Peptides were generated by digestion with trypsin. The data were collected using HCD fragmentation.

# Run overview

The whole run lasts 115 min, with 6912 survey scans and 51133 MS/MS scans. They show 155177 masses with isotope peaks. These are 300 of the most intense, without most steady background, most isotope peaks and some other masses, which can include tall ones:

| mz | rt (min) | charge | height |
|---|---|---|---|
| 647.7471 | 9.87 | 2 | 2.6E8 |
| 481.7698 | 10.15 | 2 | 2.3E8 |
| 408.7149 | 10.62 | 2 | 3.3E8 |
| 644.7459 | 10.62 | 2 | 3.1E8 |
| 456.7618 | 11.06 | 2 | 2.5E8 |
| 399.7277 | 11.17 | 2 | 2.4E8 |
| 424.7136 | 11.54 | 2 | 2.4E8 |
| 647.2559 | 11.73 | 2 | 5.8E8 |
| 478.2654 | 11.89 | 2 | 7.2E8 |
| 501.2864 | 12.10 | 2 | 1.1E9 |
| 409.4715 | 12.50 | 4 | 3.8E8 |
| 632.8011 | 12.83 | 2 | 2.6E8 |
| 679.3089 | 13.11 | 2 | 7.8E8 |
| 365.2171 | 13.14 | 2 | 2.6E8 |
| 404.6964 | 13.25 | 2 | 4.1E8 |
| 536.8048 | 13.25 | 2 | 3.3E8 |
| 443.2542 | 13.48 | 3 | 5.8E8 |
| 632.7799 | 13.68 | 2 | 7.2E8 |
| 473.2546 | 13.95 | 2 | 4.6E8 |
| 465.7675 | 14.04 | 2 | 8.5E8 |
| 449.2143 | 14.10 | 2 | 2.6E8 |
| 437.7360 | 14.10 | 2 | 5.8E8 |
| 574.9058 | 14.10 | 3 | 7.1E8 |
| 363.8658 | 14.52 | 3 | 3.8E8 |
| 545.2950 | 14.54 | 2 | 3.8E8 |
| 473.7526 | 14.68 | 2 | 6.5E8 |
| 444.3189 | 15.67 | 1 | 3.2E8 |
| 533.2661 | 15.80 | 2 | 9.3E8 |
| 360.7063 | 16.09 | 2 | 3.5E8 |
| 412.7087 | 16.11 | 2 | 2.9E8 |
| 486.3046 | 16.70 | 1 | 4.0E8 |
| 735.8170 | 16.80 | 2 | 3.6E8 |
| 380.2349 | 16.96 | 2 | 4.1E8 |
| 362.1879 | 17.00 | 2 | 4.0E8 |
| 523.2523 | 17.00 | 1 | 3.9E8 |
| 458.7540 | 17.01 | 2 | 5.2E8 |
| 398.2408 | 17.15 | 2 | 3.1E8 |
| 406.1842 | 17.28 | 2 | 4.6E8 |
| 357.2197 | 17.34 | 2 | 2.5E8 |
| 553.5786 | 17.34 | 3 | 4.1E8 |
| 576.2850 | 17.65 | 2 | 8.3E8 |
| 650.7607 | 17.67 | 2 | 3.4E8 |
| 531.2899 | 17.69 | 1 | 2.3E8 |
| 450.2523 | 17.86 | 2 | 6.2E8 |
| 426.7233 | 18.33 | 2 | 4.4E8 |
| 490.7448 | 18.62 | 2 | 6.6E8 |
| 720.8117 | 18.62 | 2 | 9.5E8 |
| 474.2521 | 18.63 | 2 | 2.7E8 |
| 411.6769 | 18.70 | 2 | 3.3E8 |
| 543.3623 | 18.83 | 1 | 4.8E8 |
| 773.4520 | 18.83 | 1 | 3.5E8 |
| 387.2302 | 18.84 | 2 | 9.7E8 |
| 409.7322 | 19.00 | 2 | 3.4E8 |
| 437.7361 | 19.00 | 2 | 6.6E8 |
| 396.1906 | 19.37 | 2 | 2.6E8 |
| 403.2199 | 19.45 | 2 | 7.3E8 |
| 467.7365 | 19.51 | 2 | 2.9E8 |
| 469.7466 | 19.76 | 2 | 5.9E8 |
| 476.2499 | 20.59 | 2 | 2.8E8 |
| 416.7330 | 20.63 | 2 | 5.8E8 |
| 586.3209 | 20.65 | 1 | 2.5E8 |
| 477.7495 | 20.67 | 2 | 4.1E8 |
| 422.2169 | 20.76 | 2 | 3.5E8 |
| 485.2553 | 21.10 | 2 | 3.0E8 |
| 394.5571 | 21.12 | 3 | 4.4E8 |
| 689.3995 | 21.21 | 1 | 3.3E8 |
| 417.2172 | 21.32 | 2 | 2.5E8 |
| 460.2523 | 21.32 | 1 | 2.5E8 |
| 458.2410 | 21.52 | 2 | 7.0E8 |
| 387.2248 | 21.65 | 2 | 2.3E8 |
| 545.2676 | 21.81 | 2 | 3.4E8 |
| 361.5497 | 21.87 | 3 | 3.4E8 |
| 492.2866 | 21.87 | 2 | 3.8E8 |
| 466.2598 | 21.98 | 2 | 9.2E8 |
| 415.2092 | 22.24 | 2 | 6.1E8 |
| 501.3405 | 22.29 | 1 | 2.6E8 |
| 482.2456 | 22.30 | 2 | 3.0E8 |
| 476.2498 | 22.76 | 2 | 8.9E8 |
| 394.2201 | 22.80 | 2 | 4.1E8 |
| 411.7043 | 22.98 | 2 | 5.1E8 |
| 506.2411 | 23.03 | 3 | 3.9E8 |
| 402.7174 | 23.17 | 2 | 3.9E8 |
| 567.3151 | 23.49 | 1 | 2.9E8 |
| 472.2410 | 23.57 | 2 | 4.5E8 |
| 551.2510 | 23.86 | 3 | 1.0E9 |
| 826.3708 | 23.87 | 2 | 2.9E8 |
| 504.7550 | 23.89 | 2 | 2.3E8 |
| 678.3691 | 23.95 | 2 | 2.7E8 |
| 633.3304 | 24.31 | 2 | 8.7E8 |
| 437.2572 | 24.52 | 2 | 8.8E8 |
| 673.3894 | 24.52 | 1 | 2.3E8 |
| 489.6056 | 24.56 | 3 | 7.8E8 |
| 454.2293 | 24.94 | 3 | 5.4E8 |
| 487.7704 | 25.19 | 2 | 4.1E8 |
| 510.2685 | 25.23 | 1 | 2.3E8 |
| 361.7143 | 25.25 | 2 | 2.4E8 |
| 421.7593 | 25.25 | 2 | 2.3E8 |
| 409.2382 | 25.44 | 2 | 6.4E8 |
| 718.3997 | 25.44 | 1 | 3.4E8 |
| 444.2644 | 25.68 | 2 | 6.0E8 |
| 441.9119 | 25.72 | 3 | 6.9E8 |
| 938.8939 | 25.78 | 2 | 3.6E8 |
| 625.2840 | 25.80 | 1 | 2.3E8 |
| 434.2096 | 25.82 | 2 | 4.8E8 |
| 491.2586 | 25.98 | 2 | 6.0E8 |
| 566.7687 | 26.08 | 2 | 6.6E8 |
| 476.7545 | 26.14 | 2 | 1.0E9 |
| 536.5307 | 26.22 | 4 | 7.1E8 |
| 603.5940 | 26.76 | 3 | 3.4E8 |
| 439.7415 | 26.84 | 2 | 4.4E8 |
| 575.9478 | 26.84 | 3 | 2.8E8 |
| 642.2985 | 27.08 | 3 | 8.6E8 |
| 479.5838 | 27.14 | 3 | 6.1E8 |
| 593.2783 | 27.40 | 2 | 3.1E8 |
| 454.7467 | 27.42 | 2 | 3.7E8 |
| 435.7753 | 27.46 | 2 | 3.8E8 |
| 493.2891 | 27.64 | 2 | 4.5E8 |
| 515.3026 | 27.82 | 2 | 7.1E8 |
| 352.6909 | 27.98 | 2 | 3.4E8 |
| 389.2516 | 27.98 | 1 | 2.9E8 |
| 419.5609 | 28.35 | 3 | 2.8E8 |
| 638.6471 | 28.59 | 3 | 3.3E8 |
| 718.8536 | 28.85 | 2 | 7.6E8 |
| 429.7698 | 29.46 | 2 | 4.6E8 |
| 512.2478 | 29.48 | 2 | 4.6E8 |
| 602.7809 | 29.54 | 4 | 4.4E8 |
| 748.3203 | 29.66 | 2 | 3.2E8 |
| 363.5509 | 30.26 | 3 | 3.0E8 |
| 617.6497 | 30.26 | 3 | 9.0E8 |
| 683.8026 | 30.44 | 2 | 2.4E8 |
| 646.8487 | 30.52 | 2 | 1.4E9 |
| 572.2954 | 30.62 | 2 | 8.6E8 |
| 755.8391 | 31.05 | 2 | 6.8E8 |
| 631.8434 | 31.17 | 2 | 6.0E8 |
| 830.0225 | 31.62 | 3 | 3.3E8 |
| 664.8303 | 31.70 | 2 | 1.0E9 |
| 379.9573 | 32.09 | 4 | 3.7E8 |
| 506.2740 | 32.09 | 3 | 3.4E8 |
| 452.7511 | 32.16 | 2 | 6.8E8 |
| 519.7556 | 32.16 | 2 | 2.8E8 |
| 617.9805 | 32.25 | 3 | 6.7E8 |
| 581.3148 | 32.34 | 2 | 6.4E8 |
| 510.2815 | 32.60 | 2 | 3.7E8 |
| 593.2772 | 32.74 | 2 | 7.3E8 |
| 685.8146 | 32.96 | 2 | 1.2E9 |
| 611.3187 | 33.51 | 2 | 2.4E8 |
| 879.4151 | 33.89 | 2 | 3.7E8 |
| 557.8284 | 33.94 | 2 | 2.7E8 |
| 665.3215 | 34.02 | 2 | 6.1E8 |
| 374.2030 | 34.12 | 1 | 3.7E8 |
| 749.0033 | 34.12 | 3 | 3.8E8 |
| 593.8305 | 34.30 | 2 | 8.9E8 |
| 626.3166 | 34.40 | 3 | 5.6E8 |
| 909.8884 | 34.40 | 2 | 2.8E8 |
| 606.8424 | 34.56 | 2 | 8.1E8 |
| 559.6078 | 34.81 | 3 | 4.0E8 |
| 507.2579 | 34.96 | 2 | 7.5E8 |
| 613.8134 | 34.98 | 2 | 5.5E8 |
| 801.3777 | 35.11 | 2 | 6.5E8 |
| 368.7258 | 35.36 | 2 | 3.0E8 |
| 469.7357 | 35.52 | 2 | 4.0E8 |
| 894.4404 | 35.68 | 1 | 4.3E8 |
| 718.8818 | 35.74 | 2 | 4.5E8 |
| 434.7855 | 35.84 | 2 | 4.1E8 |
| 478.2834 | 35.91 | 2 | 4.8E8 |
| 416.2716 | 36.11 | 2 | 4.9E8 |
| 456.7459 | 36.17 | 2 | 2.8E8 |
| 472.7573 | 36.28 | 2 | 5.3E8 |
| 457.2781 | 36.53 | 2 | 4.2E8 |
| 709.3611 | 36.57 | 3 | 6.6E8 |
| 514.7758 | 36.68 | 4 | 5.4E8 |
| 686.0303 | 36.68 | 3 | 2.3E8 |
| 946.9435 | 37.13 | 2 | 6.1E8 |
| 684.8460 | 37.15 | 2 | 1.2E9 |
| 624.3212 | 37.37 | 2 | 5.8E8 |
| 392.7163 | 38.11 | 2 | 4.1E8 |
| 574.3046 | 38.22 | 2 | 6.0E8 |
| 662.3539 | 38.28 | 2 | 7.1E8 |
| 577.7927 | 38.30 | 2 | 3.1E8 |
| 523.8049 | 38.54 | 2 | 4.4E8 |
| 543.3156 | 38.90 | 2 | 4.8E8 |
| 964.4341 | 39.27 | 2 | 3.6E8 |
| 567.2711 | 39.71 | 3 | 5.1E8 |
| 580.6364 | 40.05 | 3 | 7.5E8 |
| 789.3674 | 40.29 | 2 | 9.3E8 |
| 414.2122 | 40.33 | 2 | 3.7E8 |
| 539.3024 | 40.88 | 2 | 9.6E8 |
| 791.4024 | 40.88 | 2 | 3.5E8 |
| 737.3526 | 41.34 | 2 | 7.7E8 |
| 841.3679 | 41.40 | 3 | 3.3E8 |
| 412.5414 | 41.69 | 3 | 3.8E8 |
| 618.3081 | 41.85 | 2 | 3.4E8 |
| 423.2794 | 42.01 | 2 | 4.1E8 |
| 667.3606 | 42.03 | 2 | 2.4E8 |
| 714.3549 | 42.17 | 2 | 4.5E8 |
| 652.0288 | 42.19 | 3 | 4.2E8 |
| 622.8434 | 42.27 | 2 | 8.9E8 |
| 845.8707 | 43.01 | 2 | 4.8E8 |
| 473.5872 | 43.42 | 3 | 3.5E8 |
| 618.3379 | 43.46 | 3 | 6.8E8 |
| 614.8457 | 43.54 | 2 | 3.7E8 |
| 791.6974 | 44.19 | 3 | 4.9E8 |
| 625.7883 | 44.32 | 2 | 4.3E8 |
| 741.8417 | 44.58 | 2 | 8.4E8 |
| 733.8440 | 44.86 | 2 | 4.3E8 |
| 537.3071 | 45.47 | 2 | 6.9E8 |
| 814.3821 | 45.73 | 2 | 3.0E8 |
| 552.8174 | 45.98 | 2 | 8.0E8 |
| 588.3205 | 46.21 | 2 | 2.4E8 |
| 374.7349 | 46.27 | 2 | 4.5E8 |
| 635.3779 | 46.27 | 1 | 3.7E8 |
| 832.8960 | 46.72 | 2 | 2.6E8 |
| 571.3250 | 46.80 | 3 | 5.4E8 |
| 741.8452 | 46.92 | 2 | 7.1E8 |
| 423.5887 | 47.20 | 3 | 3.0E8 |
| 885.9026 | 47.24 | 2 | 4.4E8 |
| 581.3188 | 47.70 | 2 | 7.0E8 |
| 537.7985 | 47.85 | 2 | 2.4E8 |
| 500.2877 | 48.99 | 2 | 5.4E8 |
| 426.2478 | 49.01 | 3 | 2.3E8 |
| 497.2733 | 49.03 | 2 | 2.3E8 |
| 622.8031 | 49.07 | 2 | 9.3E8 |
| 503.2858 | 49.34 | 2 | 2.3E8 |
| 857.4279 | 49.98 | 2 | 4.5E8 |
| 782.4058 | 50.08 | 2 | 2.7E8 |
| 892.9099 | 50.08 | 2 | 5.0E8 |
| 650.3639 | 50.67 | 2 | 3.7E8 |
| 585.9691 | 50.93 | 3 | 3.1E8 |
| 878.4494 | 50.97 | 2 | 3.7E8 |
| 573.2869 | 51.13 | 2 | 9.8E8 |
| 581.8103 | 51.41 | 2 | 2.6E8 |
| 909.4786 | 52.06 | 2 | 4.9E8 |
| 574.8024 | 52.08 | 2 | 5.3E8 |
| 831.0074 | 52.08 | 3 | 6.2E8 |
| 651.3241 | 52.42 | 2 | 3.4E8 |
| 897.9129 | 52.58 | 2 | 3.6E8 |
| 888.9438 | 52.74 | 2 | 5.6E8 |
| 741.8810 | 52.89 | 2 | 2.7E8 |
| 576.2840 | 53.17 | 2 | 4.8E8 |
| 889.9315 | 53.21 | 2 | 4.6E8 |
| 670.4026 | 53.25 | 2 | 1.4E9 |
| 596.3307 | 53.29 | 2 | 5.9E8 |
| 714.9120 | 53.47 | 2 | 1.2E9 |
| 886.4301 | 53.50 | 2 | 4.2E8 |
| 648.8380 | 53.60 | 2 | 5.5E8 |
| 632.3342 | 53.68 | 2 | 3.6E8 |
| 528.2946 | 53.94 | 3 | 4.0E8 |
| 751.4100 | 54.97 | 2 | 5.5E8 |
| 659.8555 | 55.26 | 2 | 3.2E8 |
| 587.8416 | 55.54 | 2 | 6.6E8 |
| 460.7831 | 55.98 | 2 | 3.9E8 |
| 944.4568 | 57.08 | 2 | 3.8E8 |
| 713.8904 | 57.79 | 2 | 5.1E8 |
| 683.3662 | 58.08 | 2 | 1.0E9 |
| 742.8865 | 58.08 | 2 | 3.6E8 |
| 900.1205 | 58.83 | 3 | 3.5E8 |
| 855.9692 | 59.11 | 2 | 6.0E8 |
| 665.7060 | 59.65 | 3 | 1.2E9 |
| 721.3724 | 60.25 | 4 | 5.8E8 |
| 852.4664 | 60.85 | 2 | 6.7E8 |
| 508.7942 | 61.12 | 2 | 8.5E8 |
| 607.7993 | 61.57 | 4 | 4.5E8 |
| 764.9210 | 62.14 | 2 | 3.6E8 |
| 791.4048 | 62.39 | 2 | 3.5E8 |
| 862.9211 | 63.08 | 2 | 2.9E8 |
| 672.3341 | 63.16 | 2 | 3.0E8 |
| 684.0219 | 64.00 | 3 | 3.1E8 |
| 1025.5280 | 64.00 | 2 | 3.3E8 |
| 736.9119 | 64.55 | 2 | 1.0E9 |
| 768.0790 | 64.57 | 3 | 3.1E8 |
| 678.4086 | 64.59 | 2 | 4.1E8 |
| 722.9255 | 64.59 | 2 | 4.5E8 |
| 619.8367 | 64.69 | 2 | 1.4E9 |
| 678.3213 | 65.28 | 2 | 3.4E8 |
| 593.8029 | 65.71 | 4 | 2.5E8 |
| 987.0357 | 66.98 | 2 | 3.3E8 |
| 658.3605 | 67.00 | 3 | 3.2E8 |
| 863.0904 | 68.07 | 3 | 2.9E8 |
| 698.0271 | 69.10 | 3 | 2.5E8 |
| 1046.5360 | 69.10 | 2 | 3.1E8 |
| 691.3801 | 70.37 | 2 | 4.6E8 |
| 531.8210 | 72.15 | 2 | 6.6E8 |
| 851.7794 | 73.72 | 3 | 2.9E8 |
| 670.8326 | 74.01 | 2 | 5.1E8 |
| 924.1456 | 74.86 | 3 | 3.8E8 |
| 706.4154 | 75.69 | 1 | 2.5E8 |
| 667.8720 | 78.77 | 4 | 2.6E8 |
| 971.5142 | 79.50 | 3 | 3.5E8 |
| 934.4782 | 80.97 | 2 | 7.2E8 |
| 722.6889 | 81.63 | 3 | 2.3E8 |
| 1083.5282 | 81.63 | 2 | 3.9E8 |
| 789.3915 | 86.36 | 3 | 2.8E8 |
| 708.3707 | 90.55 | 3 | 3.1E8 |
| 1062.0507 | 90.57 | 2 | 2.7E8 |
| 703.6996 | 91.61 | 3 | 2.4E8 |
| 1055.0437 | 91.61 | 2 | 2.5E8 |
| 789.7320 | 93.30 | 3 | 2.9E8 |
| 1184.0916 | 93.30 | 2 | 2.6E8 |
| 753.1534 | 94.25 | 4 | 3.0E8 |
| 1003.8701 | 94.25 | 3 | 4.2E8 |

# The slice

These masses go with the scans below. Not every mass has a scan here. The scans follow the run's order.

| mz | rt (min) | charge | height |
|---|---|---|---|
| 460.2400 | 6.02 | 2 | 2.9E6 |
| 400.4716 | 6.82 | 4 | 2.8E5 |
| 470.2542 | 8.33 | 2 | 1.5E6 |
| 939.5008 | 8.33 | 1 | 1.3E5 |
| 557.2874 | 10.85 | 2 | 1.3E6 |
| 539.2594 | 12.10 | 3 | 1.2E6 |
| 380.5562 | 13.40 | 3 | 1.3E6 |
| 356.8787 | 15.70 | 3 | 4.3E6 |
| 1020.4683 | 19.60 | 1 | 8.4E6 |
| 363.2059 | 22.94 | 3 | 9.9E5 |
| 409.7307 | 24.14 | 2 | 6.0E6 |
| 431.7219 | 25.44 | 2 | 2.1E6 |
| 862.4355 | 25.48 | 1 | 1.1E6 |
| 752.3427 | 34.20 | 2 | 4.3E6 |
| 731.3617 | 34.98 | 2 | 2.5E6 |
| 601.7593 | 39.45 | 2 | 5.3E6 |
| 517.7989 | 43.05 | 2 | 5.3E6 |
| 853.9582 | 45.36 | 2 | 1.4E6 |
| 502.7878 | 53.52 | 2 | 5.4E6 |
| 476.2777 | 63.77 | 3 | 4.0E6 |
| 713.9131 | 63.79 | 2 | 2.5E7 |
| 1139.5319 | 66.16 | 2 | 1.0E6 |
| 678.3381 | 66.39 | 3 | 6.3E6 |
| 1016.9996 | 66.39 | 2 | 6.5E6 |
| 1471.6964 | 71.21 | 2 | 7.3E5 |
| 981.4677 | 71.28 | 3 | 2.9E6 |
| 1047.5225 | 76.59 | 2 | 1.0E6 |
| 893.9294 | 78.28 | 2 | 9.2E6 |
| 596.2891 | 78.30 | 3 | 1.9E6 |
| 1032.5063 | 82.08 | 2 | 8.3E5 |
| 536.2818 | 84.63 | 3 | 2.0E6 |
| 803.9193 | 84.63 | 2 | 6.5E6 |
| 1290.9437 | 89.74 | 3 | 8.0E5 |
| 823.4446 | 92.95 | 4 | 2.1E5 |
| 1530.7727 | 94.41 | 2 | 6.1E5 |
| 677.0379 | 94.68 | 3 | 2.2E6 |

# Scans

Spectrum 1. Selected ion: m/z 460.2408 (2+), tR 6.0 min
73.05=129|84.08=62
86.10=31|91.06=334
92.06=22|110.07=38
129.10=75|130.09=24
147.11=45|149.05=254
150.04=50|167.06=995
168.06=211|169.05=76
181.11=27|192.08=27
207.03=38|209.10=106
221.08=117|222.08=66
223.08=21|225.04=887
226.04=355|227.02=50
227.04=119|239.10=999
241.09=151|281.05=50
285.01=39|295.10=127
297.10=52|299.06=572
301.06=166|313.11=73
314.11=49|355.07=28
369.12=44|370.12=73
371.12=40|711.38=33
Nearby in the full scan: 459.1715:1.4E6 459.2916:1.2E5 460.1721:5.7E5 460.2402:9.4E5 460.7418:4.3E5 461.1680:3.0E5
Best hit: unassigned

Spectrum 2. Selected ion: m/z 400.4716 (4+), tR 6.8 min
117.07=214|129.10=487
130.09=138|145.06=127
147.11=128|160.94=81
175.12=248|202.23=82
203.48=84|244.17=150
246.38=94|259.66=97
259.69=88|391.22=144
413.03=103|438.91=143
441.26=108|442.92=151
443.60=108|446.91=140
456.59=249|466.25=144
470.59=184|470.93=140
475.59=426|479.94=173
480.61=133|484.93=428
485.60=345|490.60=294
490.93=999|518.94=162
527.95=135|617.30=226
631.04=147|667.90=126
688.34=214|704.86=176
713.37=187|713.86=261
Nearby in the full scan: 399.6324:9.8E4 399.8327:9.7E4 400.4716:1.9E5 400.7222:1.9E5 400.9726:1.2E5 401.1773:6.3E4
Best hit: no confident match

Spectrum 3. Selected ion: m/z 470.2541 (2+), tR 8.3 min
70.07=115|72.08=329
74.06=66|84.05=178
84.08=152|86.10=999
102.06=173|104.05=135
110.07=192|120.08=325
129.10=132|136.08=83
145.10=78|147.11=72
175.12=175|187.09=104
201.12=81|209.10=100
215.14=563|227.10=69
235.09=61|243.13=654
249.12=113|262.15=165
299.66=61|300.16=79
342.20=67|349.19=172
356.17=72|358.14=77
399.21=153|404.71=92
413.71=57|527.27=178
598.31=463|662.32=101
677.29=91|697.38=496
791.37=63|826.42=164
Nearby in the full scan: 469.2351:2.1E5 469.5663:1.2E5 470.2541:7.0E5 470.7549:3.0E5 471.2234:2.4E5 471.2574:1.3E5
Best hit: LEVAQHSR - 99%
Assignments:
175.12 → y(1) +R
262.15 → y(2) +S
399.21 → y(3) +H
527.27 → y(4) +Q
598.31 → y(5) +A
299.66 → y(5)^2
697.38 → y(6) +V
349.19 → y(6)^2
826.42 → y(7) +E
413.71 → y(7)^2
243.13 → b(2) +LE
342.20 → b(3) +V
404.71 → y(7)-H2O^2
215.14 → a(2)
300.16 → int(EVA)
72.08 → immonium V
84.05 → immonium E-H2O
86.10 → immonium L/I
102.06 → immonium E
110.07 → immonium H

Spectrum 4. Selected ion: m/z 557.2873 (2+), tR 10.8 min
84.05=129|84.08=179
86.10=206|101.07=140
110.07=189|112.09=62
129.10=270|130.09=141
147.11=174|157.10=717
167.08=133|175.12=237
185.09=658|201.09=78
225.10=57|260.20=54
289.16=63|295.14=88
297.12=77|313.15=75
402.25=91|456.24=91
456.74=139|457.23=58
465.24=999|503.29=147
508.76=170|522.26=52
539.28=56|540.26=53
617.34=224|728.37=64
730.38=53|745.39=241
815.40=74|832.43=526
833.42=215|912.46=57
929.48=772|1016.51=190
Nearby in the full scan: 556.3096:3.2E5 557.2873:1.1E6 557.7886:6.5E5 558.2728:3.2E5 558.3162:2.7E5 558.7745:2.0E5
Best hit: PSPSQNTLNR - 99%
Assignments:
175.12 → y(1) +R
289.16 → y(2) +N
402.25 → y(3) +L
503.29 → y(4) +T
617.34 → y(5) +N
745.39 → y(6) +Q
832.43 → y(7) +S
929.48 → y(8) +P
465.24 → y(8)^2
1016.51 → y(9) +S
508.76 → y(9)^2
185.09 → b(2) +PS
728.37 → y(6)-NH3
815.40 → y(7)-NH3
912.46 → y(8)-NH3
456.24 → y(8)-H2O^2
456.74 → y(8)-NH3^2
167.08 → b(2)-H2O
157.10 → a(2)
295.14 → int(PSQ-H2O)
313.15 → int(PSQ)
84.05 → immonium Q-NH3
86.10 → immonium L/I
101.07 → immonium Q
112.09 → immonium R-NH3

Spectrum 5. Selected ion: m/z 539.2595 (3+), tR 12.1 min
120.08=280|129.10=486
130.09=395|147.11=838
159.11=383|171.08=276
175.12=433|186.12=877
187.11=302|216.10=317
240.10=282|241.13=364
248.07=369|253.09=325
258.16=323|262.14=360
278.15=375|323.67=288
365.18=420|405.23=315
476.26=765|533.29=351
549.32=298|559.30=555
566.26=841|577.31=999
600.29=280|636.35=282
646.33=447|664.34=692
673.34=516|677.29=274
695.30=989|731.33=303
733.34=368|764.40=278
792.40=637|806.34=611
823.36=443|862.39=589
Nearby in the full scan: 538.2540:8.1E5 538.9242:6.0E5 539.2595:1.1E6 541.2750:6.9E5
Best hit: TRFATSQQESNSMK picked at isotope +1 - 99%
Assignments:
147.11 → y(1) +K
278.15 → y(2) +M
365.18 → y(3) +S
566.26 → y(5) +SN
695.30 → y(6) +E
823.36 → y(7) +Q
258.16 → b(2) +TR
405.23 → b(3) +F
476.26 → b(4) +A
577.31 → b(5) +T
664.34 → b(6) +S
792.40 → b(7) +Q
129.10 → y(1)-H2O
130.09 → y(1)-NH3
677.29 → y(6)-H2O
806.34 → y(7)-NH3
241.13 → b(2)-NH3
559.30 → b(5)-H2O
646.33 → b(6)-H2O
323.67 → b(6)-H2O^2
549.32 → a(5)
636.35 → a(6)
764.40 → a(7)
216.10 → int(SQ)
120.08 → immonium F

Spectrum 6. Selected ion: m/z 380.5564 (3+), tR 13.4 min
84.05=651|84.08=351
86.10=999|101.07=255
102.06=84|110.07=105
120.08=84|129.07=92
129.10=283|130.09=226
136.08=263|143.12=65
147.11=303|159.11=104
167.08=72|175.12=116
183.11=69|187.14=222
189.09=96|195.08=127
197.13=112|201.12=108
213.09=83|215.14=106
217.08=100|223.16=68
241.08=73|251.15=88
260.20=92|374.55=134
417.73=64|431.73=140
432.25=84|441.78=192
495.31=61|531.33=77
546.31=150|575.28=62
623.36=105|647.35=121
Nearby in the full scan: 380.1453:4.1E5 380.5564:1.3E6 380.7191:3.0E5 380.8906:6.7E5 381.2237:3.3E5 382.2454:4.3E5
Best hit: QEGARPIQIK - 90%
Assignments:
147.11 → y(1) +K
260.20 → y(2) +I
441.78 → y(8)^2
129.10 → y(1)-H2O
130.09 → y(1)-NH3
241.08 → b(2)-NH3
431.73 → b(8)-H2O^2
101.07 → a(1)
374.55 → precursor-H2O^3
495.31 → int(RPIQ)
84.05 → immonium E-H2O
84.08 → immonium K-NH3
86.10 → immonium L/I
102.06 → immonium E

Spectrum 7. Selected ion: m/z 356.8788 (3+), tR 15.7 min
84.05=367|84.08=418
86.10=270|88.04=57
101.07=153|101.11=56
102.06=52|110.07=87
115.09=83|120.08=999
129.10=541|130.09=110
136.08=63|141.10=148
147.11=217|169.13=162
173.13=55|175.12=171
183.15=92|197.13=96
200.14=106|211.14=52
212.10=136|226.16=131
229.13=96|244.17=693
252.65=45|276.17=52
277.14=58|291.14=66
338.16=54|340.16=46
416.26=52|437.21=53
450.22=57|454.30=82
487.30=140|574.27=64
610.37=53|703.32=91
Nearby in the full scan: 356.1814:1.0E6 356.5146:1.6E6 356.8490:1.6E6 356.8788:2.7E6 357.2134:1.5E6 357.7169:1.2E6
Best hit: FKPNQPLPK - 99%
Assignments:
147.11 → y(1) +K
244.17 → y(2) +P
454.30 → y(4) +PL
276.17 → b(2) +FK
129.10 → y(1)-H2O
130.09 → y(1)-NH3
226.16 → y(2)-H2O
340.16 → int(PNQ)
437.21 → int(PNQP)
84.05 → immonium Q-NH3
84.08 → immonium K-NH3
86.10 → immonium L/I
101.07 → immonium Q
101.11 → immonium K
120.08 → immonium F

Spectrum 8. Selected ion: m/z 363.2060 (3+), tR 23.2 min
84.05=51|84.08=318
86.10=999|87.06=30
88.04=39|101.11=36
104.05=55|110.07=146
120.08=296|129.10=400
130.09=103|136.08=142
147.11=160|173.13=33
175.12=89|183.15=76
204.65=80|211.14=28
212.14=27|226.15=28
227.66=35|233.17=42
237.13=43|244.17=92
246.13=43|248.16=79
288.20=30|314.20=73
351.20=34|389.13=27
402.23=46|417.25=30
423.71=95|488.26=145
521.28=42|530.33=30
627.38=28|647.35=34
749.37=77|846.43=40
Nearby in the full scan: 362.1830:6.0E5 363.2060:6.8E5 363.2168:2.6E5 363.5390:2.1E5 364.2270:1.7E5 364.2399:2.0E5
Best hit: IKPPMC[+57.0215]ITK - 99%
Assignments:
147.11 → y(1) +K
248.16 → y(2) +T
521.28 → y(4) +C[+57.0215]I
749.37 → y(6) +PM
846.43 → y(7) +P
423.71 → y(7)^2
129.10 → y(1)-H2O
130.09 → y(1)-NH3
389.13 → int(PMC[+57.0215])
84.08 → immonium K-NH3
86.10 → immonium L/I
101.11 → immonium K
104.05 → immonium M

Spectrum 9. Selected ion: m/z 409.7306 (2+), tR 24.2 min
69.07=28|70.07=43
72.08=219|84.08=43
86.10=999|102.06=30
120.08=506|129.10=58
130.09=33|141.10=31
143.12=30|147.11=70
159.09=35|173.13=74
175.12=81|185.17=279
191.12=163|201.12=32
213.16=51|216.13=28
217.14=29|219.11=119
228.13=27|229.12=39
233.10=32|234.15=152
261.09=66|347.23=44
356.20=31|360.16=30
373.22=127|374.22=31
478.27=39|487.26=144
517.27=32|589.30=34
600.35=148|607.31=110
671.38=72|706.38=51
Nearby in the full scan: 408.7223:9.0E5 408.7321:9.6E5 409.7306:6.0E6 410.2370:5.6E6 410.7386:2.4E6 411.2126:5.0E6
Best hit: FAINPTR - 99%
Assignments:
175.12 → y(1) +R
373.22 → y(3) +PT
487.26 → y(4) +N
600.35 → y(5) +I
671.38 → y(6) +A
219.11 → b(2) +FA
356.20 → y(3)-NH3
191.12 → a(2)
228.13 → int(IN)
70.07 → immonium P
86.10 → immonium L/I
120.08 → immonium F

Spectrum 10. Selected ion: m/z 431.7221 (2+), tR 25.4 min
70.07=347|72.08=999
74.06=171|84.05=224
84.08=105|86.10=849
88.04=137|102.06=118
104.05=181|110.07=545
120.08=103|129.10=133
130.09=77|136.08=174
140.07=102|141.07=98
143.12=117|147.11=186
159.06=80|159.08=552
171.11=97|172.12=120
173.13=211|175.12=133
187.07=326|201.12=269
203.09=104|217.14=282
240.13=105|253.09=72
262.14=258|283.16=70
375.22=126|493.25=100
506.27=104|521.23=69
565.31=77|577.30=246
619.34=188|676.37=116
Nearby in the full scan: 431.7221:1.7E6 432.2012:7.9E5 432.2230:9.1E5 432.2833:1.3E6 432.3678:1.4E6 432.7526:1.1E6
Best hit: DAVAMIDK - 99%
Assignments:
147.11 → y(1) +K
262.14 → y(2) +D
375.22 → y(3) +I
506.27 → y(4) +M
577.30 → y(5) +A
676.37 → y(6) +V
187.07 → b(2) +DA
129.10 → y(1)-H2O
130.09 → y(1)-NH3
88.04 → a(1)
159.08 → a(2)
143.12 → int(AV-CO)
171.11 → int(AV)
203.09 → int(AM)
72.08 → immonium V
84.08 → immonium K-NH3
86.10 → immonium L/I
104.05 → immonium M

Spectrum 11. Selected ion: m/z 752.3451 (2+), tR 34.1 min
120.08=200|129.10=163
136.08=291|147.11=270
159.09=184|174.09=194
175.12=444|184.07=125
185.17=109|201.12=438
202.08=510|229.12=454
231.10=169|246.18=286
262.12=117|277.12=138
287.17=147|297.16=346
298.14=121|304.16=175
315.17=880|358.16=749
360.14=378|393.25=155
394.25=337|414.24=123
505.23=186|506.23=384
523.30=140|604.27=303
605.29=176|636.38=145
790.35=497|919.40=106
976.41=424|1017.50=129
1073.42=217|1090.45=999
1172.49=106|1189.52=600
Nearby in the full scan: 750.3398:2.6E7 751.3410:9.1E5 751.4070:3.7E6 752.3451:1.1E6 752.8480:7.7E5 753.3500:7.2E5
Best hit: NSLVNGEWGNEER - 99%
Assignments:
175.12 → y(1) +R
304.16 → y(2) +E
604.27 → y(5) +GNE
790.35 → y(6) +W
919.40 → y(7) +E
976.41 → y(8) +G
1090.45 → y(9) +N
1189.52 → y(10) +V
202.08 → b(2) +NS
315.17 → b(3) +L
414.24 → b(4) +V
1073.42 → y(9)-NH3
1172.49 → y(10)-NH3
184.07 → b(2)-H2O
297.16 → b(3)-H2O
298.14 → b(3)-NH3
174.09 → a(2)
287.17 → a(3)
201.12 → int(SL)
159.09 → immonium W

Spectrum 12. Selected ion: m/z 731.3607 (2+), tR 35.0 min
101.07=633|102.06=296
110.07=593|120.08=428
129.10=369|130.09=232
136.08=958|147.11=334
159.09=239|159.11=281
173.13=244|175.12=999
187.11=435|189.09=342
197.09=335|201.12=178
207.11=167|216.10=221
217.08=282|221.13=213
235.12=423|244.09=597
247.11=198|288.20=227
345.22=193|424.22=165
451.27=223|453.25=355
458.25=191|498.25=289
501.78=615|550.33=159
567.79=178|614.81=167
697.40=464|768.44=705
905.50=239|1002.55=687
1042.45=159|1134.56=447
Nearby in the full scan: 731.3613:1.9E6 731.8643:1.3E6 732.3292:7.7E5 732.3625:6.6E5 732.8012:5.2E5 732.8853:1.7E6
Best hit: SEQDPHAFVYIR - 99%
Assignments:
175.12 → y(1) +R
288.20 → y(2) +I
451.27 → y(3) +Y
550.33 → y(4) +V
697.40 → y(5) +F
768.44 → y(6) +A
905.50 → y(7) +H
453.25 → y(7)^2
1002.55 → y(8) +P
501.78 → y(8)^2
217.08 → b(2) +SE
614.81 → y(10)-NH3^2
189.09 → a(2)
216.10 → int(QD-CO)
235.12 → int(PH)
244.09 → int(QD)
101.07 → immonium Q
102.06 → immonium E
110.07 → immonium H
120.08 → immonium F
136.08 → immonium Y

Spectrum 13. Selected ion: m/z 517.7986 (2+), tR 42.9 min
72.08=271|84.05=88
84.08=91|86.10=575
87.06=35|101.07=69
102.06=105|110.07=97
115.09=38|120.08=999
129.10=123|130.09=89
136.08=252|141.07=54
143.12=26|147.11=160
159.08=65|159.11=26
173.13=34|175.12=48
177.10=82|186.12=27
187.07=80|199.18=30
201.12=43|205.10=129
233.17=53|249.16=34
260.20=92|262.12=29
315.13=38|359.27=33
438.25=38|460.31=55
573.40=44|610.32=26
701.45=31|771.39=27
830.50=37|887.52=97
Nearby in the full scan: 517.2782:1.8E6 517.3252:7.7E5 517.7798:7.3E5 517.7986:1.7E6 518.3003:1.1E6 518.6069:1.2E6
Best hit: FGEQLTVLK - 99%
Assignments:
147.11 → y(1) +K
260.20 → y(2) +L
359.27 → y(3) +V
460.31 → y(4) +T
573.40 → y(5) +L
701.45 → y(6) +Q
830.50 → y(7) +E
887.52 → y(8) +G
205.10 → b(2) +FG
129.10 → y(1)-H2O
130.09 → y(1)-NH3
177.10 → a(2)
159.08 → int(GE-CO)
173.13 → int(TV-CO)
187.07 → int(GE)
201.12 → int(TV)
315.13 → int(GEQ)
72.08 → immonium V
84.05 → immonium E-H2O
84.08 → immonium K-NH3
86.10 → immonium L/I
101.07 → immonium Q
102.06 → immonium E
120.08 → immonium F

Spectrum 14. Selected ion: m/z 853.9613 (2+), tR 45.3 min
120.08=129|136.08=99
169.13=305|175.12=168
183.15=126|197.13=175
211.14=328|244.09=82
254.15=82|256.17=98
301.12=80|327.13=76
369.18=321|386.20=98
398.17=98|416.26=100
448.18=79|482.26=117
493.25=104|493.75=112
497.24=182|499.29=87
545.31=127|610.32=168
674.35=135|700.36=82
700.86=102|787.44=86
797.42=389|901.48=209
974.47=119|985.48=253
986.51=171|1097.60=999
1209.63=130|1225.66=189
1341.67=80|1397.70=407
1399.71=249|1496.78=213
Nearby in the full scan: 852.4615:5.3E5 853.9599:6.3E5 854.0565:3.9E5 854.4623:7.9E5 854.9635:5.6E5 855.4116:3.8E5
Best hit: IPVGDQPVNIEEQIR - 99%
Assignments:
175.12 → y(1) +R
416.26 → y(3) +QI
545.31 → y(4) +E
674.35 → y(5) +E
787.44 → y(6) +I
901.48 → y(7) +N
1097.60 → y(9) +PV
1225.66 → y(10) +Q
1397.70 → y(12) +GD
1496.78 → y(13) +V
797.42 → y(14)^2 +P
211.14 → b(2) +IP
482.26 → b(5) +VGD
610.32 → b(6) +Q
183.15 → a(2)
169.13 → int(PV-CO)
197.13 → int(PV)
244.09 → int(DQ)
254.15 → int(PVG)
301.12 → int(GDQ)
369.18 → int(PVGD)
398.17 → int(GDQP)
497.24 → int(PVGDQ)

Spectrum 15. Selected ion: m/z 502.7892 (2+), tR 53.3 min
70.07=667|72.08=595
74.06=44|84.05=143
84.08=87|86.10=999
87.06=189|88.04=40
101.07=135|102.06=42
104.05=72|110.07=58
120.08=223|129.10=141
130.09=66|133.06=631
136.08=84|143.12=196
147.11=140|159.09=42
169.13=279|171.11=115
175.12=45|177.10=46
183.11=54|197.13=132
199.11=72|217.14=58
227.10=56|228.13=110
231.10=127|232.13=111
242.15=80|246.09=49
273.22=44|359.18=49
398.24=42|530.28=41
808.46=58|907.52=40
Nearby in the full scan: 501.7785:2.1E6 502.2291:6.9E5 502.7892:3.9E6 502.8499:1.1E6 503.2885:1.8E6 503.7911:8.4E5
Best hit: unknown

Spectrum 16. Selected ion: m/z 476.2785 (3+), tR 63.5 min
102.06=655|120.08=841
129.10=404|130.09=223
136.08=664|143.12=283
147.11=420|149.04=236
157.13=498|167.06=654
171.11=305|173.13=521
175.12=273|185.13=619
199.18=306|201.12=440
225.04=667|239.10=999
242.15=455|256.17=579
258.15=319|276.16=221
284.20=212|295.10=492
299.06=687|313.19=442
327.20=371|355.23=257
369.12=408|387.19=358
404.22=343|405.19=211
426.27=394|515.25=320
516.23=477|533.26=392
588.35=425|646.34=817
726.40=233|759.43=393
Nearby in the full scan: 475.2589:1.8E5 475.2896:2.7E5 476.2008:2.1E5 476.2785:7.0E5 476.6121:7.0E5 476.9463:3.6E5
Best hit: VAIAALEILQEEK - 99%
Assignments:
147.11 → y(1) +K
276.16 → y(2) +E
405.19 → y(3) +E
533.26 → y(4) +Q
646.34 → y(5) +L
759.43 → y(6) +I
171.11 → b(2) +VA
284.20 → b(3) +I
355.23 → b(4) +A
426.27 → b(5) +A
129.10 → y(1)-H2O
130.09 → y(1)-NH3
258.15 → y(2)-H2O
387.19 → y(3)-H2O
515.25 → y(4)-H2O
516.23 → y(4)-NH3
143.12 → a(2)
256.17 → int(AIA)
327.20 → int(AIAA)
102.06 → immonium E

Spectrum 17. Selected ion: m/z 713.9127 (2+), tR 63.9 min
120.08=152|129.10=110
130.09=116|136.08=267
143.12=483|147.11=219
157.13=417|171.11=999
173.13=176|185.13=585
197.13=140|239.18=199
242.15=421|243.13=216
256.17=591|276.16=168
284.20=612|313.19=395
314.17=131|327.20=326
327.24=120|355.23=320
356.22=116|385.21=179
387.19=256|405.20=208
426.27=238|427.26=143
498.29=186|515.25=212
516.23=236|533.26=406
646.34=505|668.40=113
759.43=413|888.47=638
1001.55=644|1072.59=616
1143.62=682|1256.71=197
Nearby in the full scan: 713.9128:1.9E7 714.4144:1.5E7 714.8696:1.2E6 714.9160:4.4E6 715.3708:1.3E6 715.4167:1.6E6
Same neutral mass as scan 16, in a different charge state and at about the same time. The peaks in common include that scan's b(4), b(5), y(1), y(2), y(3), y(4), y(5) and y(6).
Best hit: VAIAALEILQEEK - 99%
Assignments:
147.11 → y(1) +K
276.16 → y(2) +E
405.20 → y(3) +E
533.26 → y(4) +Q
646.34 → y(5) +L
759.43 → y(6) +I
888.47 → y(7) +E
1001.55 → y(8) +L
1072.59 → y(9) +A
1143.62 → y(10) +A
1256.71 → y(11) +I
171.11 → b(2) +VA
284.20 → b(3) +I
355.23 → b(4) +A
426.27 → b(5) +A
668.40 → b(7) +LE
129.10 → y(1)-H2O
130.09 → y(1)-NH3
387.19 → y(3)-H2O
515.25 → y(4)-H2O
516.23 → y(4)-NH3
143.12 → a(2)
327.24 → a(4)
157.13 → int(AI-CO)
185.13 → int(AI)
242.15 → int(LQ)
243.13 → int(LE)
256.17 → int(AIA)
327.20 → int(AIAA)
356.22 → int(LEI)
385.21 → int(AALE)
427.26 → int(ALEI)

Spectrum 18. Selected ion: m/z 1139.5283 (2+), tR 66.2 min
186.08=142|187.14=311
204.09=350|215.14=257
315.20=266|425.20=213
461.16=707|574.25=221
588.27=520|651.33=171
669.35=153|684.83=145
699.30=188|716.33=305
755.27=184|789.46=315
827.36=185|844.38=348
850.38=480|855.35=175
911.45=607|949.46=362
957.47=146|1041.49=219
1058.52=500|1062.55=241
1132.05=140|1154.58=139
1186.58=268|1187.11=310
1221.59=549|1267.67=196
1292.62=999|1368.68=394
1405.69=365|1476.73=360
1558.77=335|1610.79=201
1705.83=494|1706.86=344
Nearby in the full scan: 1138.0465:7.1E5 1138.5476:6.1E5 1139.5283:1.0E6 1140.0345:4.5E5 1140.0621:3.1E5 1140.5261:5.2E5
Best hit: TLDDNDQAIAYTLQQYYDK - 99%
Assignments:
425.20 → y(3) +YDK
588.27 → y(4) +Y
716.33 → y(5) +Q
844.38 → y(6) +Q
957.47 → y(7) +L
1058.52 → y(8) +T
1221.59 → y(9) +Y
1292.62 → y(10) +A
1405.69 → y(11) +I
1476.73 → y(12) +A
215.14 → b(2) +TL
699.30 → y(5)-NH3
827.36 → y(6)-NH3
1041.49 → y(8)-NH3
855.35 → b(8)-H2O
187.14 → a(2)

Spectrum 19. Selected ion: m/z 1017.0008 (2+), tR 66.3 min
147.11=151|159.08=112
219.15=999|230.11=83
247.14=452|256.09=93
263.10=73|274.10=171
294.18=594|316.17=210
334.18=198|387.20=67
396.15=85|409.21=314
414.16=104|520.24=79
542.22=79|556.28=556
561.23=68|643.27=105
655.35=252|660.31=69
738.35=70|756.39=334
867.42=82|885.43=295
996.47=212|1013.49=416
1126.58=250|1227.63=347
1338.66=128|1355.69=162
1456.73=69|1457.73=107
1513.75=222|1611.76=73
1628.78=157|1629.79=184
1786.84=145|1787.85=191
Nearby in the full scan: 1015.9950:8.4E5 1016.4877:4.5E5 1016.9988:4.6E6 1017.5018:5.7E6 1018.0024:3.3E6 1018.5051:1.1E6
Best hit: FVSADGTQTIQETVFDFK - 99%
Assignments:
147.11 → y(1) +K
294.18 → y(2) +F
409.21 → y(3) +D
556.28 → y(4) +F
655.35 → y(5) +V
756.39 → y(6) +T
885.43 → y(7) +E
1013.49 → y(8) +Q
1126.58 → y(9) +I
1227.63 → y(10) +T
1355.69 → y(11) +Q
1456.73 → y(12) +T
1513.75 → y(13) +G
1628.78 → y(14) +D
1786.84 → y(16) +SA
247.14 → b(2) +FV
334.18 → b(3) +S
520.24 → b(5) +AD
867.42 → y(7)-H2O
996.47 → y(8)-NH3
1338.66 → y(11)-NH3
1611.76 → y(14)-NH3
316.17 → b(3)-H2O
387.20 → b(4)-H2O
660.31 → b(7)-H2O
219.15 → a(2)
159.08 → int(SA)
230.11 → int(TQ)
256.09 → int(SAD-H2O)
263.10 → int(FD)
274.10 → int(SAD)
1457.73 → y(12)+i
1629.79 → y(14)+i
1787.85 → y(16)+i

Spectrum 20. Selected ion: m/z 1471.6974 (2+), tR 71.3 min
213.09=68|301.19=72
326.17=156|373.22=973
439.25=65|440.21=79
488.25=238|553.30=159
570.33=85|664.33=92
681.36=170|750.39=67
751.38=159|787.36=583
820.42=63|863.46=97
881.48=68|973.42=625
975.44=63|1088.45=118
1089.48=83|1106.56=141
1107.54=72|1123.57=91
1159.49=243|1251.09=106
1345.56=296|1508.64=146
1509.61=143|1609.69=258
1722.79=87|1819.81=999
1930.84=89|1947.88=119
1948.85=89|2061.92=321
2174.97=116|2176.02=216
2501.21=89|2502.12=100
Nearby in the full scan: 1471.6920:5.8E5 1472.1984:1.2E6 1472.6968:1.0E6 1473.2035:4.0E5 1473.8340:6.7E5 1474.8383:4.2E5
Best hit: GTGINPDLLNQPITYWADGEPSDDPTR - 99%
Assignments:
373.22 → y(3) +PTR
488.25 → y(4) +D
787.36 → y(7) +PSD
973.42 → y(9) +GE
1088.45 → y(10) +D
1159.49 → y(11) +A
1345.56 → y(12) +W
1508.64 → y(13) +Y
1609.69 → y(14) +T
1722.79 → y(15) +I
1819.81 → y(16) +P
1947.88 → y(17) +Q
2061.92 → y(18) +N
2174.97 → y(19) +L
881.48 → b(9)
1123.57 → b(11) +NQ
1930.84 → y(17)-NH3
750.39 → b(8)-H2O
751.38 → b(8)-NH3
863.46 → b(9)-H2O
1106.56 → b(11)-NH3
213.09 → int(PD)
326.17 → int(PDL)
439.25 → int(PDLL)
440.21 → int(INPD)
553.30 → int(PDLLN)
681.36 → int(PDLLNQ)

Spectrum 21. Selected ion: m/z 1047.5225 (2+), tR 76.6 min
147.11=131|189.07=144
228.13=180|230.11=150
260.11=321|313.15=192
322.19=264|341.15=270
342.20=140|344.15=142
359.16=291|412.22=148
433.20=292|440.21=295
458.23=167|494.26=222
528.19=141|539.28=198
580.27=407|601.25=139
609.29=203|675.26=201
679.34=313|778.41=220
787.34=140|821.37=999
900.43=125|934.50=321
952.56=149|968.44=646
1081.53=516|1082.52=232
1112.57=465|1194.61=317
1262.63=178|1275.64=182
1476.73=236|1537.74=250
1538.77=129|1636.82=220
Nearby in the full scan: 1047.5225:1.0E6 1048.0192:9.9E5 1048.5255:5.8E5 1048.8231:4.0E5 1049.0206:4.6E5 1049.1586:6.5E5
Best hit: ETGAVVDDLIIFPDDAEFK - 99%
Assignments:
147.11 → y(1) +K
494.26 → y(4) +AEF
609.29 → y(5) +D
821.37 → y(7) +PD
968.44 → y(8) +F
1081.53 → y(9) +I
1194.61 → y(10) +I
1537.74 → y(13) +DDL
1636.82 → y(14) +V
359.16 → b(4)
458.23 → b(5) +V
787.34 → b(8) +VDD
900.43 → b(9) +L
341.15 → b(4)-H2O
440.21 → b(5)-H2O
539.28 → b(6)-H2O
228.13 → int(GAV)
230.11 → int(TGA)
342.20 → int(DLI)
344.15 → int(DDL)
528.19 → int(PDDAE)
675.26 → int(PDDAEF)

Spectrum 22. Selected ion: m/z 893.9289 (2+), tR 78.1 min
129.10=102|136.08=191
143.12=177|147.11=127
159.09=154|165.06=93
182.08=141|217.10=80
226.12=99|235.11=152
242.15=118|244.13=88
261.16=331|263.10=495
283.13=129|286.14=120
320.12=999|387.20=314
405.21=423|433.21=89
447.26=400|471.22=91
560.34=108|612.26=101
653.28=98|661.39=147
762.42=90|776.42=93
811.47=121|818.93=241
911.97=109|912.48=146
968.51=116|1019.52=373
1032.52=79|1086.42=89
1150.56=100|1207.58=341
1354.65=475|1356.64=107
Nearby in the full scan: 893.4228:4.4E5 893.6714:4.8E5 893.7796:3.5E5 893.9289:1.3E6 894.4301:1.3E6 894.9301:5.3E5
Best hit: FDGIFGMGWDTISVNK - 99%
Assignments:
147.11 → y(1) +K
261.16 → y(2) +N
447.26 → y(4) +SV
560.34 → y(5) +I
661.39 → y(6) +T
776.42 → y(7) +D
1019.52 → y(9) +GW
1150.56 → y(10) +M
1207.58 → y(11) +G
1354.65 → y(12) +F
263.10 → b(2) +FD
320.12 → b(3) +G
433.21 → b(4) +I
129.10 → y(1)-H2O
244.13 → y(2)-NH3
235.11 → a(2)
405.21 → a(4)
286.14 → int(DGI)
159.09 → immonium W

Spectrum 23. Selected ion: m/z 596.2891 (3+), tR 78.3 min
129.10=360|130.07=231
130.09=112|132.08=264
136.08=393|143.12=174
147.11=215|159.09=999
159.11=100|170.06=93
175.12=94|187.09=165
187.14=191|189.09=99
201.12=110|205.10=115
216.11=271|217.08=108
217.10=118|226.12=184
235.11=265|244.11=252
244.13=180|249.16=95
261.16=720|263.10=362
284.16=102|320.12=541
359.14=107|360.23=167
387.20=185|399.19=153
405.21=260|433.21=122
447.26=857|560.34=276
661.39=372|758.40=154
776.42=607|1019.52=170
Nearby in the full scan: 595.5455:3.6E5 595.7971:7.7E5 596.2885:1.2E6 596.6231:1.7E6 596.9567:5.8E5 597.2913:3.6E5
The same neutral mass as scan 22, at another charge and at about the same time. Recurring here: scan 22's b(4), y(1), y(2), y(4), y(5), y(6), y(7) and y(9).
Best hit: FDGIFGMGWDTISVNK - 99%
Assignments:
147.11 → y(1) +K
261.16 → y(2) +N
360.23 → y(3) +V
447.26 → y(4) +S
560.34 → y(5) +I
661.39 → y(6) +T
776.42 → y(7) +D
1019.52 → y(9) +GW
263.10 → b(2) +FD
320.12 → b(3) +G
433.21 → b(4) +I
129.10 → y(1)-H2O
130.09 → y(1)-NH3
244.13 → y(2)-NH3
758.40 → y(7)-H2O
235.11 → a(2)
405.21 → a(4)
189.09 → int(DT-CO)
201.12 → int(IS)
205.10 → int(FG)
216.11 → int(GW-CO)
217.08 → int(DT)
244.11 → int(GW)
359.14 → int(GWD)
159.09 → immonium W

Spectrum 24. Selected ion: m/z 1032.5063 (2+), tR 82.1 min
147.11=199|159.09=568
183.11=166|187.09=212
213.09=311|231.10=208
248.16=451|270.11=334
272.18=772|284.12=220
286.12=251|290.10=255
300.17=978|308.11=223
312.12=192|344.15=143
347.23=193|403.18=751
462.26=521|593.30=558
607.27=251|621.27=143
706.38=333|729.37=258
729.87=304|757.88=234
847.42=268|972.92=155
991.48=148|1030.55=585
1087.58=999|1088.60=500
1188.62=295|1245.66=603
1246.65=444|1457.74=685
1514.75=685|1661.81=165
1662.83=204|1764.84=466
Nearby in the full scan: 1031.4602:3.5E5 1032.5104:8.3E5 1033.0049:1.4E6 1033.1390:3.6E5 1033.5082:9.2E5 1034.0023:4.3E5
Best hit: IWCFGPDGTGPNLLMDVTK - 99%
Assignments:
147.11 → y(1) +K
248.16 → y(2) +T
347.23 → y(3) +V
462.26 → y(4) +D
593.30 → y(5) +M
706.38 → y(6) +L
1030.55 → y(9) +PNL
1087.58 → y(10) +G
1188.62 → y(11) +T
1245.66 → y(12) +G
1457.74 → y(14) +PD
729.37 → y(14)^2
1514.75 → y(15) +G
757.88 → y(15)^2
1661.81 → y(16) +F
1764.84 → y(17) +C
300.17 → b(2) +IW
403.18 → b(3) +C
607.27 → b(5) +FG
272.18 → a(2)
213.09 → int(PD)
270.11 → int(GPD)
290.10 → int(WC)
308.11 → int(CFG)
159.09 → immonium W
729.87 → y(14)^2+i
1662.83 → y(16)+i

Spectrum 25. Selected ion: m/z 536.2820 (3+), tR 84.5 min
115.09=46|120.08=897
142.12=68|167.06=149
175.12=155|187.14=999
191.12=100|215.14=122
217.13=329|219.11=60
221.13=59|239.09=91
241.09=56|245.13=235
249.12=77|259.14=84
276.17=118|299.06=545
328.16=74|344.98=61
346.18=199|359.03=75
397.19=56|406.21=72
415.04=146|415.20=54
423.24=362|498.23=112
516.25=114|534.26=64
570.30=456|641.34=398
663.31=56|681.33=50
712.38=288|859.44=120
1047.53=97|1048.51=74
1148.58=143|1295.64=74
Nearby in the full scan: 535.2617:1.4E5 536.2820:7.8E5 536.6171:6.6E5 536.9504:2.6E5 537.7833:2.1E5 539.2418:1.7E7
Best hit: TIPFTSTFAAFFTR - 99%
Assignments:
175.12 → y(1) +R
276.17 → y(2) +T
423.24 → y(3) +F
570.30 → y(4) +F
641.34 → y(5) +A
712.38 → y(6) +A
859.44 → y(7) +F
1047.53 → y(9) +ST
1148.58 → y(10) +T
1295.64 → y(11) +F
215.14 → b(2) +TI
259.14 → y(2)-NH3
406.21 → y(3)-NH3
187.14 → a(2)
191.12 → int(FA-CO)
217.13 → int(PF-CO)
219.11 → int(FA)
221.13 → int(FT-CO)
245.13 → int(PF)
249.12 → int(FT)
328.16 → int(PFT-H2O)
346.18 → int(PFT)
534.26 → int(PFTST)
681.33 → int(PFTSTF)
120.08 → immonium F

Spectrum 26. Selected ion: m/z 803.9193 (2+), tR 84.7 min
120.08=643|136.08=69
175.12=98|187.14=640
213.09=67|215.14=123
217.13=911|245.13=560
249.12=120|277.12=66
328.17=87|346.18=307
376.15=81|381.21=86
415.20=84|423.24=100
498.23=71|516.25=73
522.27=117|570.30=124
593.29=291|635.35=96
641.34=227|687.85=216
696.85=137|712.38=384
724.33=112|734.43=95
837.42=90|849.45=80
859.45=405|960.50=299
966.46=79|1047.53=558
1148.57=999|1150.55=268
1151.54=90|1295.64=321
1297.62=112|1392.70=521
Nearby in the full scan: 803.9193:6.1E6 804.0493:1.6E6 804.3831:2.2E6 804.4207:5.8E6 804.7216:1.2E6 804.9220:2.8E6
Same neutral mass as scan 25, at another charge and at about the same time. Shared peaks include that scan's y(3), y(4), y(5), y(6), y(7), y(9), y(10) and y(11).
Best hit: TIPFTSTFAAFFTR - 99%
Assignments:
175.12 → y(1) +R
423.24 → y(3) +FT
570.30 → y(4) +F
641.34 → y(5) +A
712.38 → y(6) +A
859.45 → y(7) +F
960.50 → y(8) +T
1047.53 → y(9) +S
1148.57 → y(10) +T
1295.64 → y(11) +F
1392.70 → y(12) +P
696.85 → y(12)^2
215.14 → b(2) +TI
687.85 → y(12)-H2O^2
187.14 → a(2)
217.13 → int(PF-CO)
245.13 → int(PF)
249.12 → int(FT)
328.17 → int(PFT-H2O)
346.18 → int(PFT)
120.08 → immonium F

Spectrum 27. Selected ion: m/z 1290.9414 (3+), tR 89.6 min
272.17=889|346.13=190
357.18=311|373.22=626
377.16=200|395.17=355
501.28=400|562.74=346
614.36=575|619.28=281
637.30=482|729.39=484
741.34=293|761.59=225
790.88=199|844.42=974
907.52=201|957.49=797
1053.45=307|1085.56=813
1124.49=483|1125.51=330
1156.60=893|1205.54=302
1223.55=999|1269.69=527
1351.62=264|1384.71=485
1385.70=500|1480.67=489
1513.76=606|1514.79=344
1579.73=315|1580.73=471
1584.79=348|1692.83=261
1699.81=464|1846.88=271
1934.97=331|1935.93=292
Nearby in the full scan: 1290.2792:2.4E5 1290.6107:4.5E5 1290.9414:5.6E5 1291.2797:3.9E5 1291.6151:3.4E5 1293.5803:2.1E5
Best hit: EHQLEATEDAVQEVLNESFDAEDLAQLDDLQTPR picked at isotope +2 - 90% or EHQLEATEDAVQEVLN[+0.9840]ESFDAEDLAQLDDLQTPR picked at isotope +1 - 10%
The 1 Da shift has two readings: isotope or deamidation.
Assignments (top candidate):
272.17 → y(2) +PR
373.22 → y(3) +T
501.28 → y(4) +Q
614.36 → y(5) +L
729.39 → y(6) +D
844.42 → y(7) +D
957.49 → y(8) +L
1085.56 → y(9) +Q
1156.60 → y(10) +A
1269.69 → y(11) +L
1384.71 → y(12) +D
1513.76 → y(13) +E
1584.79 → y(14) +A
1699.81 → y(15) +D
1846.88 → y(16) +F
395.17 → b(3) +EHQ
637.30 → b(5) +LE
1053.45 → b(9)
1124.49 → b(10) +A
562.74 → b(10)^2
1223.55 → b(11) +V
1351.62 → b(12) +Q
1480.67 → b(13) +E
1579.73 → b(14) +V
1692.83 → b(15) +L
1935.93 → b(17) +NE
377.16 → b(3)-H2O
619.28 → b(5)-H2O
1205.54 → b(11)-H2O
357.18 → int(VQE)
1580.73 → b(14)+i

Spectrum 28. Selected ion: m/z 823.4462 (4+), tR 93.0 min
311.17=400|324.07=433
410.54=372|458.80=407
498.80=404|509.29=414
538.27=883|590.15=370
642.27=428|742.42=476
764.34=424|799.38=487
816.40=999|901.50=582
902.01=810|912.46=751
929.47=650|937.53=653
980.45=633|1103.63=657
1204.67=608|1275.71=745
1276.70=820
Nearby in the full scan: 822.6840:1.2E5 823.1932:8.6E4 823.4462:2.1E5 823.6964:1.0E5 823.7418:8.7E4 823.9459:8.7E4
Best hit: QTLC[+57.0215]EIALIVTDSELNTIATGPDIVIHQPK picked at isotope +1 - 60% or anything else - 40%
Assignments:
509.29 → y(4)
1103.63 → y(10)
1204.67 → y(11) +T
1275.71 → y(12) +A
816.40 → b(7)
929.47 → b(8) +L
912.46 → b(8)-NH3
1276.70 → y(12)+i

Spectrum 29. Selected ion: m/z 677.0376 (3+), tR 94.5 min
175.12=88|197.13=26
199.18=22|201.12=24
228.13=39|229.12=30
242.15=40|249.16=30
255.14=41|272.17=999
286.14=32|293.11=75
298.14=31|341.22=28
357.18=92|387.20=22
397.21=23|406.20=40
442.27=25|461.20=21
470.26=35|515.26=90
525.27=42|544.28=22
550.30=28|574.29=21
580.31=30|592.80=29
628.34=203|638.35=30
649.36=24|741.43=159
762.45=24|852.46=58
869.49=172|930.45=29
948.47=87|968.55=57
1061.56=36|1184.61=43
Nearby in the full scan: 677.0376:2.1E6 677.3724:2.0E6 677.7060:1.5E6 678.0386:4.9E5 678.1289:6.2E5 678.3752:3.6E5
Best hit: AGIDLSVYELVQLIQDPR - 50% or AGIDLSVYELVQIIQDPR - 50%
Leucine and isoleucine cannot be told apart here.
Assignments (top candidate):
175.12 → y(1) +R
272.17 → y(2) +P
387.20 → y(3) +D
515.26 → y(4) +Q
628.34 → y(5) +I
741.43 → y(6) +L
869.49 → y(7) +Q
968.55 → y(8) +V
242.15 → b(3) +AGI
357.18 → b(4) +D
470.26 → b(5) +L
948.47 → b(9)
1061.56 → b(10) +L
255.14 → y(2)-NH3
852.46 → y(7)-NH3
638.35 → b(7)-H2O
930.45 → b(9)-H2O
442.27 → a(5)
201.12 → int(LS)
228.13 → int(VQ)
229.12 → int(ID)
286.14 → int(GID)
293.11 → int(YE)
341.22 → int(LVQ)
406.20 → int(YEL)

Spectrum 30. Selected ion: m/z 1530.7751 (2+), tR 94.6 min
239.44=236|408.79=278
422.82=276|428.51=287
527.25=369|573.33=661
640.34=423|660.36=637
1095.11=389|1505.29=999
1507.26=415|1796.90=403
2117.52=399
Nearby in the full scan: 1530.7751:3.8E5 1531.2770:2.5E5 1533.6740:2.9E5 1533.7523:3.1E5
Best hit: AQLQELREHIQEEVKHHEGQLENHK picked at isotope +1 - 45% or AQ[+0.9840]LQELREHIQEEVKHHEGQLENHK - 5% or anything else - 50%
The 1 Da shift has two readings: isotope or deamidation.
Assignments (top candidate):
527.25 → y(4)
640.34 → y(5) +L

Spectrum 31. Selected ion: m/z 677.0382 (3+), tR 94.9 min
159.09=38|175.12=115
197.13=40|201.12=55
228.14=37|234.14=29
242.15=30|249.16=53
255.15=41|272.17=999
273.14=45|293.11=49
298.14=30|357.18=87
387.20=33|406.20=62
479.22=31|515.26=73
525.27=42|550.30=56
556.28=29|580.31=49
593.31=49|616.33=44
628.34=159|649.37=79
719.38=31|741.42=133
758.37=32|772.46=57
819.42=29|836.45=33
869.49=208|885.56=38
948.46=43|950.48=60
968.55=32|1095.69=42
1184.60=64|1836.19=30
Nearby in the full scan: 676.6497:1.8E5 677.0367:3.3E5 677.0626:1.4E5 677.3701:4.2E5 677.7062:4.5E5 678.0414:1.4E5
Best hit: AGIDLSVYELVQLIQDPR - 50% or AGIDLSVYELVQIIQDPR - 50%
Leucine and isoleucine cannot be told apart here.
Assignments (top candidate):
175.12 → y(1) +R
272.17 → y(2) +P
387.20 → y(3) +D
515.26 → y(4) +Q
628.34 → y(5) +I
741.42 → y(6) +L
869.49 → y(7) +Q
968.55 → y(8) +V
242.15 → b(3) +AGI
357.18 → b(4) +D
819.42 → b(8)
948.46 → b(9) +E
255.15 → y(2)-NH3
201.12 → int(LS)
228.14 → int(VQ)
293.11 → int(YE)
479.22 → int(SVYE)

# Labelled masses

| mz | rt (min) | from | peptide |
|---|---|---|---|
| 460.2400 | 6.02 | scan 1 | no label |
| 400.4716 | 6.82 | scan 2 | no label |
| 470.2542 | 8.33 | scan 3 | LEVAQHSR |
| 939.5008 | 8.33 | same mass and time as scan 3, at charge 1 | LEVAQHSR |
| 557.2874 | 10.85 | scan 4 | PSPSQNTLNR |
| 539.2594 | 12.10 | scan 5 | TRFATSQQESNSMK picked at isotope +1 |
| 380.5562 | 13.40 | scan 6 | QEGARPIQIK |
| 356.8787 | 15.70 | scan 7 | FKPNQPLPK |
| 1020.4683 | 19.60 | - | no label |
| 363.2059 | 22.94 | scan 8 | IKPPMC[+57.0215]ITK |
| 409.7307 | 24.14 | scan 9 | FAINPTR |
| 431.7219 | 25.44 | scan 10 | DAVAMIDK |
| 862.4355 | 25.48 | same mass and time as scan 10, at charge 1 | DAVAMIDK |
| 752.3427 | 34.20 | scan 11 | NSLVNGEWGNEER |
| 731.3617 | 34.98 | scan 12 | SEQDPHAFVYIR |
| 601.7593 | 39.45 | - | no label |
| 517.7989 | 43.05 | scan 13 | FGEQLTVLK |
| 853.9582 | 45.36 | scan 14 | IPVGDQPVNIEEQIR |
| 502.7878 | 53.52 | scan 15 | no label |
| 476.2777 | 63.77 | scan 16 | VAIAALEILQEEK |
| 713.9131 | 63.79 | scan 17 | VAIAALEILQEEK |
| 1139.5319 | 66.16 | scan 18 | TLDDNDQAIAYTLQQYYDK |
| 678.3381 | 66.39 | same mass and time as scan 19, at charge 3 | FVSADGTQTIQETVFDFK |
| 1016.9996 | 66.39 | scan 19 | FVSADGTQTIQETVFDFK |
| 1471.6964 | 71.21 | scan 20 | GTGINPDLLNQPITYWADGEPSDDPTR |
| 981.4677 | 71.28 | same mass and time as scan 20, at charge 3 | GTGINPDLLNQPITYWADGEPSDDPTR |
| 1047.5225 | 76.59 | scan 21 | ETGAVVDDLIIFPDDAEFK |
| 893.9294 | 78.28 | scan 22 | FDGIFGMGWDTISVNK |
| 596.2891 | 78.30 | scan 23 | FDGIFGMGWDTISVNK |
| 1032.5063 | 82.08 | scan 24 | IWCFGPDGTGPNLLMDVTK |
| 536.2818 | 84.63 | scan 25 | TIPFTSTFAAFFTR |
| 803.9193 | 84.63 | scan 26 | TIPFTSTFAAFFTR |
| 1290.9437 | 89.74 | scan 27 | EHQLEATEDAVQEVLNESFDAEDLAQLDDLQTPR picked at isotope +2 |
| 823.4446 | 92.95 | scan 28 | QTLC[+57.0215]EIALIVTDSELNTIATGPDIVIHQPK picked at isotope +1 (uncertain) |
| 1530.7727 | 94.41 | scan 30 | AQLQELREHIQEEVKHHEGQLENHK picked at isotope +1 (only a guess) |
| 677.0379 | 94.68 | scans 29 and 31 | AGIDLSVYELVQLIQDPR (I or L uncertain) |